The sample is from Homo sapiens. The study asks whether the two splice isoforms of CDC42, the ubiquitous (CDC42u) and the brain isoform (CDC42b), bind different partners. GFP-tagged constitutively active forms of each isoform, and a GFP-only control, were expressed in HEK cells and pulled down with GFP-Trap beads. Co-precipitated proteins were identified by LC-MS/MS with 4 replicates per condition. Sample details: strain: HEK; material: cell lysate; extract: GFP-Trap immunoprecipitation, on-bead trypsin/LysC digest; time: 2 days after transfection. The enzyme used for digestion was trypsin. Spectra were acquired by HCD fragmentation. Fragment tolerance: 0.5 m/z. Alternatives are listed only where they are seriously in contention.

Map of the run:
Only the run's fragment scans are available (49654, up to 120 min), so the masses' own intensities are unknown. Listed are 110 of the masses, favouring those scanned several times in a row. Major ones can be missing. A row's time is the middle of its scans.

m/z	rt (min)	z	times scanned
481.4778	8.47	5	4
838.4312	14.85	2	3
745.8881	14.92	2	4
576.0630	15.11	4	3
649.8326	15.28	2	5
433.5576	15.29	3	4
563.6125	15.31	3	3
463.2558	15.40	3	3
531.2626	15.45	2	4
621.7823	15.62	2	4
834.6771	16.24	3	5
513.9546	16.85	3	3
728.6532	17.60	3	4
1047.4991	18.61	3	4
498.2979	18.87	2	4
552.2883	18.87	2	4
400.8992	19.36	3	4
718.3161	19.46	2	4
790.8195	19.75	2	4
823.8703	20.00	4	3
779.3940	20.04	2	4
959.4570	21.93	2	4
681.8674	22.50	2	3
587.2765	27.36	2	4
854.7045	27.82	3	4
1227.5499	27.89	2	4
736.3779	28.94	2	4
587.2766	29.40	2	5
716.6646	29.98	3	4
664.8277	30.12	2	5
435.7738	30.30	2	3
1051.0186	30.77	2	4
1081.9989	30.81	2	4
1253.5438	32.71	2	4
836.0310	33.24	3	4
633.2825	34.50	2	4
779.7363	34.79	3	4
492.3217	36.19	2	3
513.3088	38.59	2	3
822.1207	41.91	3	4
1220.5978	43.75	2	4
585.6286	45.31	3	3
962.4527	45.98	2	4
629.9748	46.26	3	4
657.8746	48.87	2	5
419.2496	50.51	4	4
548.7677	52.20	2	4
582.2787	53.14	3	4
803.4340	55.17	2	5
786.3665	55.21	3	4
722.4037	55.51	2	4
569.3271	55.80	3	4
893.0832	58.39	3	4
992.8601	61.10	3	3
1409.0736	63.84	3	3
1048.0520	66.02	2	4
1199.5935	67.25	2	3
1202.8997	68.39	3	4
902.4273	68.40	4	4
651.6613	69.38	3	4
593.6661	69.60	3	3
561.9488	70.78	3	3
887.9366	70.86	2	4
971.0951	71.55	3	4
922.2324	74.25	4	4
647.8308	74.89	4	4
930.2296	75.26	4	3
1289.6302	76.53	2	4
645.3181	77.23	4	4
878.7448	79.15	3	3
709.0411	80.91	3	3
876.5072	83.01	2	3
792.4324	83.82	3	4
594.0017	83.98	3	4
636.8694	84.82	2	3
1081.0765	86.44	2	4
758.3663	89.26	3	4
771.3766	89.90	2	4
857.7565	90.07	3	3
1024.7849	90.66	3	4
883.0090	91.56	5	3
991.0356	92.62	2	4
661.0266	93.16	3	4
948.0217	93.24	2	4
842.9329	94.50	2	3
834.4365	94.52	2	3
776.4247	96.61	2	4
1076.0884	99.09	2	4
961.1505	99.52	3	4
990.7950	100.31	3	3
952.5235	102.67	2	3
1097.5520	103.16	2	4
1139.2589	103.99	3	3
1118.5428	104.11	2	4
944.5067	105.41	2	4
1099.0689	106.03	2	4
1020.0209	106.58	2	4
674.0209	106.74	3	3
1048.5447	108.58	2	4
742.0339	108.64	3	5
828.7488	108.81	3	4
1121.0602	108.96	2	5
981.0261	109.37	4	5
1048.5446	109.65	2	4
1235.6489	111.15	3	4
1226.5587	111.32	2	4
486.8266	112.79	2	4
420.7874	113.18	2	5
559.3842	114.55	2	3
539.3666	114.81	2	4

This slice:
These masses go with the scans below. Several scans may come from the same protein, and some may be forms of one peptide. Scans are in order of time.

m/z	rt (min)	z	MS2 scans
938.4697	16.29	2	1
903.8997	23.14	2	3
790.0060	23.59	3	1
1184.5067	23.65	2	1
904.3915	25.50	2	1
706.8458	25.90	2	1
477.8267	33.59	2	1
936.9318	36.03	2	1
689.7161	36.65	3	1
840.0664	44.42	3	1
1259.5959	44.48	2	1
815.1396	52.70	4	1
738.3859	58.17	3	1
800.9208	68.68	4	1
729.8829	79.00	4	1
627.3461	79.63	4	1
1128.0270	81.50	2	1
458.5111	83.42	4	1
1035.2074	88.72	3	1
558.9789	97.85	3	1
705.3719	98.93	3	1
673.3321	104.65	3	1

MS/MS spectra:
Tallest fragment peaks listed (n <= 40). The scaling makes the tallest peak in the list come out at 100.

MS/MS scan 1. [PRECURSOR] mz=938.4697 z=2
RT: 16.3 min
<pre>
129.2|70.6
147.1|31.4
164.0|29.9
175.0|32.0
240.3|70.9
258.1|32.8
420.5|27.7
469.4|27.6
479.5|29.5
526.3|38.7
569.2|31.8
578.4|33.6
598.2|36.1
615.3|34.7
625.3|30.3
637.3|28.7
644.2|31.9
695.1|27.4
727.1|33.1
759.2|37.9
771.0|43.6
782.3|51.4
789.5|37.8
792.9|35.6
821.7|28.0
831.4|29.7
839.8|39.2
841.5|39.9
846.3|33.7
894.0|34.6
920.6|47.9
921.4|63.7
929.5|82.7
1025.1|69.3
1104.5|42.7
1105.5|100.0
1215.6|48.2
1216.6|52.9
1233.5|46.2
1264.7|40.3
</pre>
Peptide matches:
- GTVTGQVQGPEDKVNSMK via the M+1 peak (85%)
- something unlisted (15%)
Source protein: Acylphosphatase-2 (ACYP2, P14621)
Identified fragments: 1104.5 -> y10; 526.3 -> b6-H2O; 759.2 -> y14^2; 578.4 -> y5; 258.1 -> b3; 147.1 -> y1; 625.3 -> b7-H2O; 479.5 -> y4

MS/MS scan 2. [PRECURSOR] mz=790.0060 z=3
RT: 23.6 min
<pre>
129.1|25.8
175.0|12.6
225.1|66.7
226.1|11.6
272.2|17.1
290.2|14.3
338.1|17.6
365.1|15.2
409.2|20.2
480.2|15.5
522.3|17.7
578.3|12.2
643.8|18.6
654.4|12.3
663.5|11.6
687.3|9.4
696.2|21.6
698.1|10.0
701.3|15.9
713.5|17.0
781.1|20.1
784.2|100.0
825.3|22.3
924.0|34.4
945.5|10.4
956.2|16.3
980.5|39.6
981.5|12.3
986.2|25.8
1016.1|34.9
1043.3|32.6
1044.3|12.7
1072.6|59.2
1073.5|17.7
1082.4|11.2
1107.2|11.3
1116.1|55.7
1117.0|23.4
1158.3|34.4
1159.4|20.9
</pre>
Peptide matches:
- HSLALGSATEDKDSMETDDCSR (90%)
Source protein: Nucleoporin NUP188 (NUP188, Q5SRE5)
Identified fragments: 784.2 -> p-H2O^3; 225.1 -> b2; 1072.6 -> y20^2; 1116.1 -> y21^2; 980.5 -> y18^2; 1016.1 -> y19^2; 924.0 -> y17^2; 1158.3 -> y10; 1043.3 -> y9; 825.3 -> y7; 696.2 -> y6; 1159.4 -> y10+i; 409.2 -> b4; 643.8 -> y11^2; 522.3 -> b5 or y9^2; 338.1 -> b3; 956.2 -> y8; 701.3 -> y12^2; 480.2 -> y4; 365.1 -> y3; 290.2 -> b6^2; 1044.3 -> y9+i; 175.0 -> y1; 654.4 -> b13-H2O^2; 663.5 -> b13^2; 1082.4 -> b11

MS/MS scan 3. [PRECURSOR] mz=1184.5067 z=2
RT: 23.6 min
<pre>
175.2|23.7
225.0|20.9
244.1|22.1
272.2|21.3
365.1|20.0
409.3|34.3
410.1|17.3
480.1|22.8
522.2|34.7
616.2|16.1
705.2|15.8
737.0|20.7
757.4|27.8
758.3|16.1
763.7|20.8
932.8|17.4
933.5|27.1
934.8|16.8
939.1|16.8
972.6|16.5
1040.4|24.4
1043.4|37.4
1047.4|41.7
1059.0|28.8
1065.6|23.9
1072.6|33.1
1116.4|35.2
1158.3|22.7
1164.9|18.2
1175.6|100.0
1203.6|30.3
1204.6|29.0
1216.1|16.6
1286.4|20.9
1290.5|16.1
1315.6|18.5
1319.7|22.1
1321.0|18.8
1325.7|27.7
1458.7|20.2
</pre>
Same neutral mass as scan 2, at another charge and at about the same time. Recurring here: scan 2's b4, y1, y3, y4, y9, y10, y20^2 and y21^2.
Peptide matches:
- HSLALGSATEDKDSMETDDCSR (90%)
Source protein: Nucleoporin NUP188 (NUP188, Q5SRE5)
Identified fragments: 1175.6 -> p-H2O^2; 1043.4 -> y9; 1116.4 -> y21^2; 522.2 -> b5; 409.3 -> b4; 1072.6 -> y20^2; 1325.7 -> b13; 175.2 -> y1; 480.1 -> y4; 1158.3 -> y10; 244.1 -> y2-H2O; 1286.4 -> y11; 225.0 -> b2; 365.1 -> y3

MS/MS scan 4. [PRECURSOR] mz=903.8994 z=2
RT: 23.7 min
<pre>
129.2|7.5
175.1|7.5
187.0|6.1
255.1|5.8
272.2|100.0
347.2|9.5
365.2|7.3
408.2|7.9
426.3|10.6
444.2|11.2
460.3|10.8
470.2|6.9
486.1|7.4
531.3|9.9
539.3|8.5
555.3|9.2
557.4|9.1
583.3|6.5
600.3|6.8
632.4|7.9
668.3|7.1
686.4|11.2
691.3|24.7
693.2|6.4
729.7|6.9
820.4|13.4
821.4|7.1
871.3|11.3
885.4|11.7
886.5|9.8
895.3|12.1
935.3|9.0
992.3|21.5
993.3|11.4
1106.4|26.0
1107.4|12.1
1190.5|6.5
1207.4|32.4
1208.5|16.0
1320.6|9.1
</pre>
Peptide matches:
- VGESNLTNGDEPTQCSR (90%)
Source protein: MMS19 nucleotide excision repair protein homolog (MMS19, Q96T76)
Identified fragments: 1207.4 -> y11; 1106.4 -> y10; 691.3 -> y6; 992.3 -> y9; 1208.5 -> y11+i; 820.4 -> y7; 1107.4 -> y10+i; 993.3 -> y9+i; 347.2 -> y3-H2O; 1320.6 -> y12; 935.3 -> y8; 129.2 -> a2; 175.1 -> y1; 365.2 -> y3; 821.4 -> y7+i; 470.2 -> b5-NH3; 600.3 -> b6; 583.3 -> b6-NH3; 1190.5 -> y11-NH3

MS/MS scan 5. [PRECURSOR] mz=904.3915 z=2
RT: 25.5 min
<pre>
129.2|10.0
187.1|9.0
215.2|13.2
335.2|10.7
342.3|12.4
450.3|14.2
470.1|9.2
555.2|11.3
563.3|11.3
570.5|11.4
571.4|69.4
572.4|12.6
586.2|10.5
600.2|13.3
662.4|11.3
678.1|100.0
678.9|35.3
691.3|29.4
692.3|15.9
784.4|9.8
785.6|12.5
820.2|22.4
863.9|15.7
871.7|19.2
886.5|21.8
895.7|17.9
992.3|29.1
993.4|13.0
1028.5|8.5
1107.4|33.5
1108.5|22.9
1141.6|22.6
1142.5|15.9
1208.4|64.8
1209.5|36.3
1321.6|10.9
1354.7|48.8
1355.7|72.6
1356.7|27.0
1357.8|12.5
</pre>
Relative to scan 4, this peptide measures about 0.98 Da heavier. Recurring here: scan 4's b6, y6, y7 and y9.
Peptide matches:
- VGESNLTN[+0.9840]GDEPTQCSR (80%)
- something unlisted (20%)
Source protein: MMS19 nucleotide excision repair protein homolog (MMS19, Q96T76), if the peptide is right
Identified fragments: 1208.4 -> y11; 1209.5 -> y11+i; 1107.4 -> y10; 691.3 -> y6; 992.3 -> y9; 1108.5 -> y10+i; 820.2 -> y7; 692.3 -> y6+i; 600.2 -> b6; 993.4 -> y9+i; 1321.6 -> y12; 129.2 -> a2; 470.1 -> b5-NH3

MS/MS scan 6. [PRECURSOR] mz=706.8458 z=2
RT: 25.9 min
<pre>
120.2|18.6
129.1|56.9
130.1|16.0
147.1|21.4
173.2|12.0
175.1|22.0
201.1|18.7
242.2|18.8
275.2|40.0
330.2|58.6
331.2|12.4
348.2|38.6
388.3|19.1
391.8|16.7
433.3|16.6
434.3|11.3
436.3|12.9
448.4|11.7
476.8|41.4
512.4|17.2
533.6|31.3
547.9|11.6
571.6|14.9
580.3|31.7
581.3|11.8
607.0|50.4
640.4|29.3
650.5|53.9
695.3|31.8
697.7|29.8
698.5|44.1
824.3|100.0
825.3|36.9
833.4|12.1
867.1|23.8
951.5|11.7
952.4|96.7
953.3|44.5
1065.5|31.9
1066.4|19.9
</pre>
Peptide matches:
- LSFLKEDSQSCR (90%)
Source protein: MMS19 nucleotide excision repair protein homolog (MMS19, Q96T76)
Identified fragments: 824.3 -> y7; 952.4 -> y8; 330.2 -> b3-H2O; 650.5 -> y11^2; 607.0 -> y10^2; 953.3 -> y8+i; 476.8 -> y8^2; 348.2 -> b3; 825.3 -> y7+i; 1065.5 -> y9; 695.3 -> y6; 580.3 -> y5; 533.6 -> y9^2; 697.7 -> p-H2O^2; 175.1 -> y1; 1066.4 -> y9+i; 201.1 -> b2; 120.2 -> imm F; 433.3 -> a4; 833.4 -> b7; 173.2 -> a2; 581.3 -> y5+i

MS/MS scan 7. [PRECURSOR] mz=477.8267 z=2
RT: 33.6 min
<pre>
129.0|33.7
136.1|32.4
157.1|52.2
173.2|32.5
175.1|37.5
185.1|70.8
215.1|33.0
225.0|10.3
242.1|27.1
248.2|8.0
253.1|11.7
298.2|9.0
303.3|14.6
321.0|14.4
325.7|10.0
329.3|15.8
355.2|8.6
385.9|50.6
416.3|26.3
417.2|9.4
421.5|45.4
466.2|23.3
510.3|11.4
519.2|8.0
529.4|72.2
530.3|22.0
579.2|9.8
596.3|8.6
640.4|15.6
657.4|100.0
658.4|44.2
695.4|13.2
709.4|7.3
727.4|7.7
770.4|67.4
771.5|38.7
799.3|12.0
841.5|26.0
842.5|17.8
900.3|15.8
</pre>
Peptide matches:
- LAIQLLKR (70%)
- LALQIIKR (30%)
Source protein: Nucleoporin NUP188 (NUP188, Q5SRE5) (or a close relative)
Identified fragments for the leading candidate: 657.4 -> y5; 529.4 -> y4; 185.1 -> b2; 770.4 -> y6; 157.1 -> a2 or y1-H2O; 385.9 -> y6^2; 421.5 -> y7^2; 658.4 -> y5+i; 771.5 -> y6+i; 175.1 -> y1; 416.3 -> y3; 841.5 -> y7; 530.3 -> y4+i; 842.5 -> y7+i; 329.3 -> y5^2; 640.4 -> y5-NH3; 303.3 -> y2; 417.2 -> y3+i; 298.2 -> b3

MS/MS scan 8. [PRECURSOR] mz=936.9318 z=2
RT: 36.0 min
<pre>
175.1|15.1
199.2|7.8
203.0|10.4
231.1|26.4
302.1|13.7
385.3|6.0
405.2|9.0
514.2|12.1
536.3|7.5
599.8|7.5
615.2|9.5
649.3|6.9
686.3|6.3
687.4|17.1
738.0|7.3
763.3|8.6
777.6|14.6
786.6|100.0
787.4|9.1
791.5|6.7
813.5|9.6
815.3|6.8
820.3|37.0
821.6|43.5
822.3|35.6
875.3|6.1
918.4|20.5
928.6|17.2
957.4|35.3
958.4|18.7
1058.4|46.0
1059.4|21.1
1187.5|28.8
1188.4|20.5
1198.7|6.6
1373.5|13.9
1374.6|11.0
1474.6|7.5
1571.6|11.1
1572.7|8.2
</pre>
Peptide matches:
- TEAPTWETHGNLMTER (99%)
Source protein: Nucleoporin NUP188 (NUP188, Q5SRE5)
Identified fragments: 786.6 -> y13^2; 1058.4 -> y9; 821.6 -> y14^2; 820.3 -> y7; 957.4 -> y8; 1187.5 -> y10; 231.1 -> b2; 1059.4 -> y9+i; 1188.4 -> y10+i; 958.4 -> y8+i; 687.4 -> y11^2; 175.1 -> y1; 777.6 -> y13-H2O^2; 1373.5 -> y11; 302.1 -> b3; 1571.6 -> y13; 1374.6 -> y11+i; 203.0 -> a2; 405.2 -> y3; 763.3 -> y6; 1572.7 -> y13+i; 1474.6 -> y12; 536.3 -> y4; 738.0 -> y12^2; 649.3 -> y5; 815.3 -> b7; 686.3 -> b6

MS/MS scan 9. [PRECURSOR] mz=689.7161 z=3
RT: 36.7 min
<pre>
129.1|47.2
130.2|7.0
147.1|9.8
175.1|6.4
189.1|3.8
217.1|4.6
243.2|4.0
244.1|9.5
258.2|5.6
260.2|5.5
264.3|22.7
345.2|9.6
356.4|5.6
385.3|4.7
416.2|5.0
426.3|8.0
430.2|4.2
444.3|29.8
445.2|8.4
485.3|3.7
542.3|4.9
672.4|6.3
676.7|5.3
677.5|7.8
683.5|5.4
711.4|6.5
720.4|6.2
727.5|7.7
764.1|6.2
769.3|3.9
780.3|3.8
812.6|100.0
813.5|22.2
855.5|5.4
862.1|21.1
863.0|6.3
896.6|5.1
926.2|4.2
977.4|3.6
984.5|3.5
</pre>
Peptide matches:
- SEKVPSSPAEAEKGPSLLLK (99%)
Source protein: Terminal uridylyltransferase 4 (TUT4, Q5TAX3)
Identified fragments: 812.6 -> y16^2; 129.1 -> y1-H2O; 444.3 -> b4; 862.1 -> y17^2; 147.1 -> y1; 345.2 -> b3; 244.1 -> y4^2; 445.2 -> b4+i; 426.3 -> b4-H2O; 727.5 -> y7; 711.4 -> y14-H2O^2; 720.4 -> y14^2; 764.1 -> y15^2; 260.2 -> y2; 416.2 -> a4; 217.1 -> b2; 926.2 -> y18^2; 243.2 -> y2-NH3; 189.1 -> a2

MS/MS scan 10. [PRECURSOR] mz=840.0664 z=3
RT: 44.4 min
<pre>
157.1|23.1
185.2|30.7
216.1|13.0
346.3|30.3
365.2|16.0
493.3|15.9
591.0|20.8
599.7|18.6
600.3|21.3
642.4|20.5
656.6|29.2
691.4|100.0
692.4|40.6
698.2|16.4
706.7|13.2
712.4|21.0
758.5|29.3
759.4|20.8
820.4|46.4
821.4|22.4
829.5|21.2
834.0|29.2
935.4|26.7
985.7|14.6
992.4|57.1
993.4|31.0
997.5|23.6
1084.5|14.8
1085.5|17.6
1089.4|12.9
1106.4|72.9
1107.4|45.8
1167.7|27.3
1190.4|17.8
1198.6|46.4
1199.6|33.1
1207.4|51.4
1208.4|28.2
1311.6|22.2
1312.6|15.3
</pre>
Relative to scan 4, the neutral mass is about 711.39 Da heavier. Shared peaks include scan 4's y3, y6, y7, y8, y9, y10 and y11. Shifted by that mass: that scan's b6 to 1311.6 (b12 here).
Peptide matches:
- LAEELRVGESNLTNGDEPTQCSR (90%)
Source protein: MMS19 nucleotide excision repair protein homolog (MMS19, Q96T76)
Identified fragments: 691.4 -> y6; 1106.4 -> y10; 992.4 -> y9; 1207.4 -> y11; 1198.6 -> b11; 820.4 -> y7; 1107.4 -> y10+i; 692.4 -> y6+i; 1199.6 -> b11+i; 993.4 -> y9+i; 185.2 -> b2; 346.3 -> y6^2; 834.0 -> p-H2O^3; 656.6 -> b12^2; 1208.4 -> y11+i; 1167.7 -> y21^2; 935.4 -> y8; 997.5 -> b9; 157.1 -> a2 or y1-H2O; 821.4 -> y7+i; 1311.6 -> b12; 712.4 -> b6; 591.0 -> b11-H2O^2; 599.7 -> b11^2; 1190.4 -> y11-NH3; 365.2 -> y3; 493.3 -> y4; 1312.6 -> b12+i; 1084.5 -> b10; 706.7 -> b13^2; 1089.4 -> y10-NH3

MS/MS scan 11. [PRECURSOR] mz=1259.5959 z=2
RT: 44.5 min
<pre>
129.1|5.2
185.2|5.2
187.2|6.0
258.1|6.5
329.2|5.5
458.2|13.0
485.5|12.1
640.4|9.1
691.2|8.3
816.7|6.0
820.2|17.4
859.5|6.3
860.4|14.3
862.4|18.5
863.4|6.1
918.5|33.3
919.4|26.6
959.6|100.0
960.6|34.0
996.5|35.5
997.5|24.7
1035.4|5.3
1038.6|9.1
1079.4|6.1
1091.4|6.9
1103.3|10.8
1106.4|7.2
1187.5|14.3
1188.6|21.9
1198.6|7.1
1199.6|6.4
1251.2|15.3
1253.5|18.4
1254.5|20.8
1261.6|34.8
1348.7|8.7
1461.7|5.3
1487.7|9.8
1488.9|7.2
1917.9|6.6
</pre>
The same neutral mass as scan 10, at another charge and at about the same time. Shared peaks include that scan's b2, b11, y6, y7 and y10.
Peptide matches:
- LAEELRVGESNLTNGDEPTQCSR (90%)
Source protein: MMS19 nucleotide excision repair protein homolog (MMS19, Q96T76)
Identified fragments: 820.2 -> y7; 1103.3 -> y20^2; 1038.6 -> y19^2; 691.2 -> y6; 1106.4 -> y10; 1198.6 -> b11; 1199.6 -> b11+i; 816.7 -> y15-H2O^2; 185.2 -> b2

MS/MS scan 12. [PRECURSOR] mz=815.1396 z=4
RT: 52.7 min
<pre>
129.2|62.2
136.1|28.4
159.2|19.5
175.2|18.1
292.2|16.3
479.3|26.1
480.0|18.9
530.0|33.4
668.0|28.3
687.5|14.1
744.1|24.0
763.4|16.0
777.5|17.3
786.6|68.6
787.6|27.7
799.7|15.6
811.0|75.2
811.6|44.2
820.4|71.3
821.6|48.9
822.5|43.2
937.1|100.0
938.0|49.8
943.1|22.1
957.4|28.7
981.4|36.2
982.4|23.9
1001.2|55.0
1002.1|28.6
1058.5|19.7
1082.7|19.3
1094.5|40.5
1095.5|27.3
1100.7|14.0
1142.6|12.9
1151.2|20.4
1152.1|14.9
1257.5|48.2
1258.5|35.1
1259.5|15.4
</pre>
Against scan 8, the neutral mass is about 1384.68 Da heavier. Recurring here: scan 8's y1, y6, y7, y8, y9, y11^2 and y13^2.
Peptide matches:
- YRQQFEELYKTEAPTWETHGNLMTER (99%)
Source protein: Nucleoporin NUP188 (NUP188, Q5SRE5)
Identified fragments: 937.1 -> y16^2; 820.4 -> y7; 786.6 -> y13^2; 1001.2 -> y17^2; 1257.5 -> b9; 1094.5 -> b8; 981.4 -> b7; 1258.5 -> b9+i; 530.0 -> y9^2; 957.4 -> y8; 136.1 -> imm Y; 668.0 -> y17^3; 1095.5 -> b8+i; 479.3 -> y8^2; 744.1 -> b11^2; 982.4 -> b7+i; 943.1 -> b15^2; 1151.2 -> b18^2; 1058.5 -> y9; 159.2 -> imm W; 1082.7 -> y18^2; 175.2 -> y1; 777.5 -> y13-H2O^2; 292.2 -> a2; 763.4 -> y6; 687.5 -> y11^2; 1100.7 -> b17^2

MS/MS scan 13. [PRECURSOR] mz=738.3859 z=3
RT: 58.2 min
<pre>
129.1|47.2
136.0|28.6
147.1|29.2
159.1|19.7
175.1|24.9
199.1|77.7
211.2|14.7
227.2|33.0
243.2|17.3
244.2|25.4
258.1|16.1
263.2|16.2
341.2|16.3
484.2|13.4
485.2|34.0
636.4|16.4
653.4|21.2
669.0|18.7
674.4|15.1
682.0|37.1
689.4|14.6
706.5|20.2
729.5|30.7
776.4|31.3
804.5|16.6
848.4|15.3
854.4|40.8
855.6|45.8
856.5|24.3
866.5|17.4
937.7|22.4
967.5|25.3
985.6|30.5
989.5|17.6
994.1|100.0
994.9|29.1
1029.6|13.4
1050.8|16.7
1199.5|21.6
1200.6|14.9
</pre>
Peptide matches:
- LINYIEMHGLYTEGIYRK (99%)
Source protein: Unconventional myosin-IXa (MYO9A, B2RTY4)
Identified fragments: 994.1 -> y16^2; 199.1 -> a2; 129.1 -> y1-H2O; 855.6 -> y14^2; 227.2 -> b2; 147.1 -> y1; 136.0 -> imm Y; 1199.5 -> y10; 669.0 -> y11^2; 866.5 -> y7; 1050.8 -> y17^2; 636.4 -> y5; 341.2 -> b3; 848.4 -> y7-H2O; 674.4 -> b11^2; 1200.6 -> y10+i; 1029.6 -> y8

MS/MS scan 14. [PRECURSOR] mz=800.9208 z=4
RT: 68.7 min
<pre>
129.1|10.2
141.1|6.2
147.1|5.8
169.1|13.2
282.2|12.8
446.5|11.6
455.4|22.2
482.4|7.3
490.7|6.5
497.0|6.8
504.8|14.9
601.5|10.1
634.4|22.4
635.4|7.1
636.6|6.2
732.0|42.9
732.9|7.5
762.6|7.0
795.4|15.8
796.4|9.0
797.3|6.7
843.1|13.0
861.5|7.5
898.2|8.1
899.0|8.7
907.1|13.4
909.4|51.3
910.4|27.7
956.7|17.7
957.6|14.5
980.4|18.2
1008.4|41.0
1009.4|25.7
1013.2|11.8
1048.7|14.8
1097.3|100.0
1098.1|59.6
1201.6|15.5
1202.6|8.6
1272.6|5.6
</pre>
Peptide matches:
- QRFFTDNVPALVQGFHAAPQDVKPNYLK (98%)
Source protein: MMS19 nucleotide excision repair protein homolog (MMS19, Q96T76)
Identified fragments: 1097.3 -> y20^2; 909.4 -> b7; 732.0 -> y20^3; 1008.4 -> b8; 910.4 -> b7+i; 1009.4 -> b8+i; 634.4 -> y5; 455.4 -> b7^2; 980.4 -> a8; 956.7 -> y17^2; 795.4 -> b6; 1201.6 -> y10; 504.8 -> b8^2; 1048.7 -> y19^2; 907.1 -> y16^2; 843.1 -> y15^2; 1013.2 -> y18^2; 129.1 -> y1-H2O; 601.5 -> y10^2; 796.4 -> b6+i; 1202.6 -> y10+i; 861.5 -> y7; 635.4 -> y5+i; 762.6 -> y6; 147.1 -> y1

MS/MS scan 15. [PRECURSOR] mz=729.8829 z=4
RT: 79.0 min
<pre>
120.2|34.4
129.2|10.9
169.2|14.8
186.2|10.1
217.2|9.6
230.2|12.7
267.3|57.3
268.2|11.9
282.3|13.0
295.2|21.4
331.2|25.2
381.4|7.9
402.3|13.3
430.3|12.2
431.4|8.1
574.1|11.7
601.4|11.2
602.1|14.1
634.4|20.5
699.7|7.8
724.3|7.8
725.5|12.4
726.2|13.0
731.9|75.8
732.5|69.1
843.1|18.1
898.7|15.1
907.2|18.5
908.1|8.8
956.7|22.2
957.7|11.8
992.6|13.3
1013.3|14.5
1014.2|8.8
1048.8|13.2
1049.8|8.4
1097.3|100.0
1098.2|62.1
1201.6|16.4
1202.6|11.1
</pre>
Relative to scan 14, this peptide measures about 284.15 Da lighter. Recurring here: that scan's y10, y10^2, y15^2, y17^2, y18^2, y19^2, y20^2 and y20^3. Moved by the same mass: that scan's b8 to 724.3 (b6 here).
Peptide matches:
- FFTDNVPALVQGFHAAPQDVKPNYLK (90%)
Source protein: MMS19 nucleotide excision repair protein homolog (MMS19, Q96T76)
Identified fragments: 1097.3 -> y20^2; 731.9 -> y20^3; 267.3 -> a2; 120.2 -> imm F; 956.7 -> y17^2; 295.2 -> b2; 634.4 -> y5; 907.2 -> y16^2 or b17^2; 843.1 -> y15^2; 1201.6 -> y10; 1013.3 -> y18^2; 1048.8 -> y19^2; 725.5 -> p-H2O^4; 601.4 -> y10^2; 1202.6 -> y10+i; 129.2 -> y1-H2O; 699.7 -> y19^3; 724.3 -> b6

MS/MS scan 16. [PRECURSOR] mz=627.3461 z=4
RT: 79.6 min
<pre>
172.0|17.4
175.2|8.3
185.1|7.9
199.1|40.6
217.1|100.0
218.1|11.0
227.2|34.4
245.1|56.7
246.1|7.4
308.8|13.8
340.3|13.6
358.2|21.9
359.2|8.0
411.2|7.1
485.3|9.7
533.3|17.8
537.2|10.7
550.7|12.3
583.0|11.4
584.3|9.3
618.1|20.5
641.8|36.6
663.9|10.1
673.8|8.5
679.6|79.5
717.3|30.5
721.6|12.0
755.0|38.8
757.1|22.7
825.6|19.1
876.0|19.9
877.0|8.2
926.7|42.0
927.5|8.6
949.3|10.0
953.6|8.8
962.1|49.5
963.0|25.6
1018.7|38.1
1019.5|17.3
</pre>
Peptide matches:
- MLLIIATTHADIMHLTDSVVRR (99%)
Source protein: Nucleoporin NUP188 (NUP188, Q5SRE5)
Identified fragments: 217.1 -> a2; 679.6 -> y18^3; 245.1 -> b2; 962.1 -> y17^2; 926.7 -> y16^2; 755.0 -> y20^3; 1018.7 -> y18^2; 641.8 -> y17^3; 227.2 -> b2-H2O; 717.3 -> y19^3; 757.1 -> y13^2; 358.2 -> b3; 618.1 -> y16^3; 876.0 -> y15^2; 825.6 -> y14^2; 533.3 -> b10^2; 308.8 -> y5^2; 340.3 -> b3-H2O; 550.7 -> y14^3; 721.6 -> y12^2; 663.9 -> y11^2; 584.3 -> b5; 175.2 -> y1

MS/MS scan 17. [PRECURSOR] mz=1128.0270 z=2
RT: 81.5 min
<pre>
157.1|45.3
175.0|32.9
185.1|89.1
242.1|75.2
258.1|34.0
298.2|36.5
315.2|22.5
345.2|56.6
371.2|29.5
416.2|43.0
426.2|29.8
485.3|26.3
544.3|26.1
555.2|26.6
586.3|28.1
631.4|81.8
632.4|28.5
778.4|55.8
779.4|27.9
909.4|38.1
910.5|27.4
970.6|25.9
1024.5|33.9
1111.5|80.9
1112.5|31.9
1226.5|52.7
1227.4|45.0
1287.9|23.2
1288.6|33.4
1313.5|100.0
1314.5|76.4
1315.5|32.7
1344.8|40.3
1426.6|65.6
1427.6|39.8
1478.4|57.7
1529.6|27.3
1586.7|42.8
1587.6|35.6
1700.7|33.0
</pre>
Peptide matches:
- AILQENGCLSDSDMFSQAGLR (90%)
Source protein: Leucine-rich PPR motif-containing protein, mitochondrial (LRPPRC, P42704)
Identified fragments: 1313.5 -> y12; 185.1 -> b2; 631.4 -> y6; 1111.5 -> y10; 1314.5 -> y12+i; 1426.6 -> y13; 345.2 -> y3; 778.4 -> y7; 1226.5 -> y11; 157.1 -> a2 or y1-H2O; 1227.4 -> y11+i; 416.2 -> y4; 1586.7 -> y15; 1427.6 -> y13+i; 909.4 -> y8; 298.2 -> b3; 1587.6 -> y15+i; 1024.5 -> y9; 1700.7 -> y16; 175.0 -> y1; 1112.5 -> y10+i; 426.2 -> b4; 632.4 -> y6+i; 779.4 -> y7+i; 910.5 -> y8+i; 1529.6 -> y14; 555.2 -> b5; 544.3 -> y5; 970.6 -> y18-H2O^2

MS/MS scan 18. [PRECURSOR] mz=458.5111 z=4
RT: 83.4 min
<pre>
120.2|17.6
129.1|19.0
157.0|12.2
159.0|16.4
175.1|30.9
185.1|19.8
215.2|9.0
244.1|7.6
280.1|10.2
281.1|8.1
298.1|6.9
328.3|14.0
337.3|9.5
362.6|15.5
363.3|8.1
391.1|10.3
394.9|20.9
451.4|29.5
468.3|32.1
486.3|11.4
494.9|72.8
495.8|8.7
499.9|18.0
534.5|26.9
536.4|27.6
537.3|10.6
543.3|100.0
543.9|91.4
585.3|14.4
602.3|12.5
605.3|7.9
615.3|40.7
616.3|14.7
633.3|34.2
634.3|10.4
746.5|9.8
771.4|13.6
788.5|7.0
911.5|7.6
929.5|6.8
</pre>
Peptide matches:
- ELKDFLPSLWASIRR (99%)
Source protein: MMS19 nucleotide excision repair protein homolog (MMS19, Q96T76)
Identified fragments: 543.3 -> y9^2; 494.9 -> y8^2; 615.3 -> b10^2; 633.3 -> b5; 468.3 -> b4-H2O; 175.1 -> y1; 451.4 -> y7^2; 534.5 -> y9-H2O^2; 120.2 -> imm F; 159.0 -> imm W; 362.6 -> y9^3; 585.3 -> y5-NH3; 771.4 -> y6-NH3; 602.3 -> y5; 157.0 -> y1-H2O; 486.3 -> b4; 634.3 -> b5+i; 746.5 -> b6; 215.2 -> a2; 605.3 -> a5; 788.5 -> y6

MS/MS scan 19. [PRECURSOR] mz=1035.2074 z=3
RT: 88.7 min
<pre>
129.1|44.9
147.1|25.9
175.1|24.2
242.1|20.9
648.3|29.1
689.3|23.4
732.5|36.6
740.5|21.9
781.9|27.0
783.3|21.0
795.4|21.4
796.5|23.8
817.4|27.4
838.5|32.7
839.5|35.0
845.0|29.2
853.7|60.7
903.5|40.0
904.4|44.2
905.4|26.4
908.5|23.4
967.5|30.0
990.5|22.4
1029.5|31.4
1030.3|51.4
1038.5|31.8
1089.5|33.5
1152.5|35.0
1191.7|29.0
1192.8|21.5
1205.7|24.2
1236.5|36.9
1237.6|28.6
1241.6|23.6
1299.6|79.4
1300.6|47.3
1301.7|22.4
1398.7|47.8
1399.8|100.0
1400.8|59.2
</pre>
Peptide matches:
- KGAYDIFLNAKEQNIVFNAETYSNLIK (90%)
Source protein: Leucine-rich PPR motif-containing protein, mitochondrial (LRPPRC, P42704)
Identified fragments: 1299.6 -> y11; 853.7 -> b15^2; 1398.7 -> y12; 1300.6 -> y11+i; 129.1 -> y1-H2O or b3^2; 1152.5 -> y10; 838.5 -> y7; 1038.5 -> y9; 1029.5 -> p-H2O^3; 967.5 -> y8; 648.3 -> b6; 147.1 -> y1; 908.5 -> b8; 795.4 -> b7; 242.1 -> y2-H2O

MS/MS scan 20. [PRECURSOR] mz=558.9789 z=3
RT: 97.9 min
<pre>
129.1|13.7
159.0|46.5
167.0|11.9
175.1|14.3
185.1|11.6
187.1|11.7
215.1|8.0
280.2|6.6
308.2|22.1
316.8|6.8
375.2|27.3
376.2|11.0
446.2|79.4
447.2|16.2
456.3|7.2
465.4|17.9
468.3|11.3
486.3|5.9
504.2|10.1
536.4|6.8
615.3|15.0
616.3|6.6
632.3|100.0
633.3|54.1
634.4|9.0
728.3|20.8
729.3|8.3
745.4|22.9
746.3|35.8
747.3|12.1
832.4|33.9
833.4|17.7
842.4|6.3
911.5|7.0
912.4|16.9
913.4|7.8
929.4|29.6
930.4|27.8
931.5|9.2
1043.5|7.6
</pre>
Relative to scan 18, this peptide measures about 156.10 Da lighter. Recurring here: that scan's b4, b6 and y1. Moved by the same mass, divided by the ion's charge: that scan's y5 to 446.2 (y4 here), y6 to 632.3 (y5 here), y9^2 to 465.4 (y8^2 here).
Peptide matches:
- ELKDFLPSLWASIR (99%)
Source protein: MMS19 nucleotide excision repair protein homolog (MMS19, Q96T76)
Identified fragments: 632.3 -> y5; 446.2 -> y4; 159.0 -> imm W; 746.3 -> b6; 832.4 -> y7; 929.4 -> y8; 375.2 -> y3; 745.4 -> y6; 728.3 -> b6-H2O or y6-NH3; 465.4 -> y8^2; 833.4 -> y7+i; 912.4 -> b8-H2O or y8-NH3; 447.2 -> y4+i; 175.1 -> y1; 747.3 -> b6+i; 468.3 -> b4-H2O; 215.1 -> a2; 1043.5 -> b9; 456.3 -> y8-H2O^2; 911.5 -> y8-H2O; 316.8 -> y5^2; 486.3 -> b4

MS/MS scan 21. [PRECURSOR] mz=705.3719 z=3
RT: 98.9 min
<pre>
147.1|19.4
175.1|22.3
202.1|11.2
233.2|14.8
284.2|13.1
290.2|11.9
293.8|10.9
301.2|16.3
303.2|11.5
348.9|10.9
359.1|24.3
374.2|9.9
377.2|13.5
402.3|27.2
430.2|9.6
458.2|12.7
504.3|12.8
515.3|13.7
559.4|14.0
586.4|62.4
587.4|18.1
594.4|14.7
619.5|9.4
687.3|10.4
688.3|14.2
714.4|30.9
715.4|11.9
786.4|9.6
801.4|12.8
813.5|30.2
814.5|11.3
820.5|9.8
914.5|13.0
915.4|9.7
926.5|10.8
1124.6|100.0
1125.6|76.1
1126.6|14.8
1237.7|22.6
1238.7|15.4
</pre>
Peptide matches:
- ACDSVTSNVLPLLLEQFHK (90%)
Source protein: MMS19 nucleotide excision repair protein homolog (MMS19, Q96T76)
Identified fragments: 1124.6 -> y9; 1125.6 -> y9+i; 359.1 -> b4-H2O; 1237.7 -> y10; 175.1 -> b2; 147.1 -> y1; 1238.7 -> y10+i; 688.3 -> y5; 559.4 -> y4; 377.2 -> b4; 284.2 -> y2; 914.5 -> y7; 801.4 -> y6; 458.2 -> b5-H2O; 290.2 -> b3; 915.4 -> y7+i; 430.2 -> b9-H2O^2; 619.5 -> y10^2

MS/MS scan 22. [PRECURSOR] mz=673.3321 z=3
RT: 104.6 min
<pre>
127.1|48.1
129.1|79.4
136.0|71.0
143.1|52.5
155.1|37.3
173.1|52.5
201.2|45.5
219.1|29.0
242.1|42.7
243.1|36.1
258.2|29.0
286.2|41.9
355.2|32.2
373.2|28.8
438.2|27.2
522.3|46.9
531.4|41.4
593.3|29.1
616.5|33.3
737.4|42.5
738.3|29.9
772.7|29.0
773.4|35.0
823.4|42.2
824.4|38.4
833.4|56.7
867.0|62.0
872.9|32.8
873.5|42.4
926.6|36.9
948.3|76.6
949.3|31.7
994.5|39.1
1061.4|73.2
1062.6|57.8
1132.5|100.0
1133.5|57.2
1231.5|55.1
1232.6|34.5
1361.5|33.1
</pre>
Peptide matches:
- GDLSTALEVAIDCYEKYK (90%)
Source protein: Leucine-rich PPR motif-containing protein, mitochondrial (LRPPRC, P42704)
Identified fragments: 1132.5 -> y9; 129.1 -> y1-H2O; 948.3 -> y7; 1061.4 -> y8; 136.0 -> imm Y; 867.0 -> y15^2; 1062.6 -> y8+i; 1133.5 -> y9+i; 833.4 -> y6; 1231.5 -> y10; 173.1 -> b2; 737.4 -> y12^2; 823.4 -> y14^2; 286.2 -> b3; 531.4 -> y8^2; 1232.6 -> y10+i; 616.5 -> y10^2; 355.2 -> b4-H2O; 949.3 -> y7+i; 593.3 -> b12^2; 258.2 -> a3; 772.7 -> y13^2; 373.2 -> b4; 438.2 -> y3

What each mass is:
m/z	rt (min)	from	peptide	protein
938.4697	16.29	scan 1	GTVTGQVQGPEDKVNSMK via the M+1 peak	ACYP2
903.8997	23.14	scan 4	VGESNLTNGDEPTQCSR	MMS19
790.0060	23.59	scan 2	HSLALGSATEDKDSMETDDCSR	NUP188
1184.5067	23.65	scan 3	HSLALGSATEDKDSMETDDCSR	NUP188
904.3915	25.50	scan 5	VGESNLTN[+0.9840]GDEPTQCSR (uncertain)	MMS19, if the peptide is right
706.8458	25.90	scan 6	LSFLKEDSQSCR	MMS19
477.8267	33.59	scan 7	LAIQLLKR (I or L uncertain)	NUP188 (or a close relative)
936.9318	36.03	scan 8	TEAPTWETHGNLMTER	NUP188
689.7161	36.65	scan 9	SEKVPSSPAEAEKGPSLLLK	TUT4
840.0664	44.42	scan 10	LAEELRVGESNLTNGDEPTQCSR	MMS19
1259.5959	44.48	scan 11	LAEELRVGESNLTNGDEPTQCSR	MMS19
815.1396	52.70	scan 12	YRQQFEELYKTEAPTWETHGNLMTER	NUP188
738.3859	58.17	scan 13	LINYIEMHGLYTEGIYRK	MYO9A
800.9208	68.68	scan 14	QRFFTDNVPALVQGFHAAPQDVKPNYLK	MMS19
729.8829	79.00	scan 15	FFTDNVPALVQGFHAAPQDVKPNYLK	MMS19
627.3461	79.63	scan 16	MLLIIATTHADIMHLTDSVVRR	NUP188
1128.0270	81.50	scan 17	AILQENGCLSDSDMFSQAGLR	LRPPRC
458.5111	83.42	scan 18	ELKDFLPSLWASIRR	MMS19
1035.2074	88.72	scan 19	KGAYDIFLNAKEQNIVFNAETYSNLIK	LRPPRC
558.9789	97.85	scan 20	ELKDFLPSLWASIR	MMS19
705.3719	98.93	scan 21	ACDSVTSNVLPLLLEQFHK	MMS19
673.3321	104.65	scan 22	GDLSTALEVAIDCYEKYK	LRPPRC

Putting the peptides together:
- Scans 2, 3, 7, 8, 12 and 16: 5 peptides of Nucleoporin NUP188 (NUP188, Q5SRE5). These scans cover residues 173-198, 870-877, 1109-1130 and 1251-1272 of its 1749 residues. 1 of the peptides could also come from a close relative.
- Scans 4, 6, 10, 11, 14, 15, 18, 20 and 21: 8 peptides of MMS19 nucleotide excision repair protein homolog (MMS19, Q96T76). These scans cover residues 293-307, 385-403, 492-503, 529-551 and 866-893 of its 1030 residues. Scan 5 may belong here too.
- Scans 17, 19 and 22: 3 peptides of Leucine-rich PPR motif-containing protein, mitochondrial (LRPPRC, P42704). These scans cover residues 493-513, 836-853 and 1049-1075 of its 1394 residues.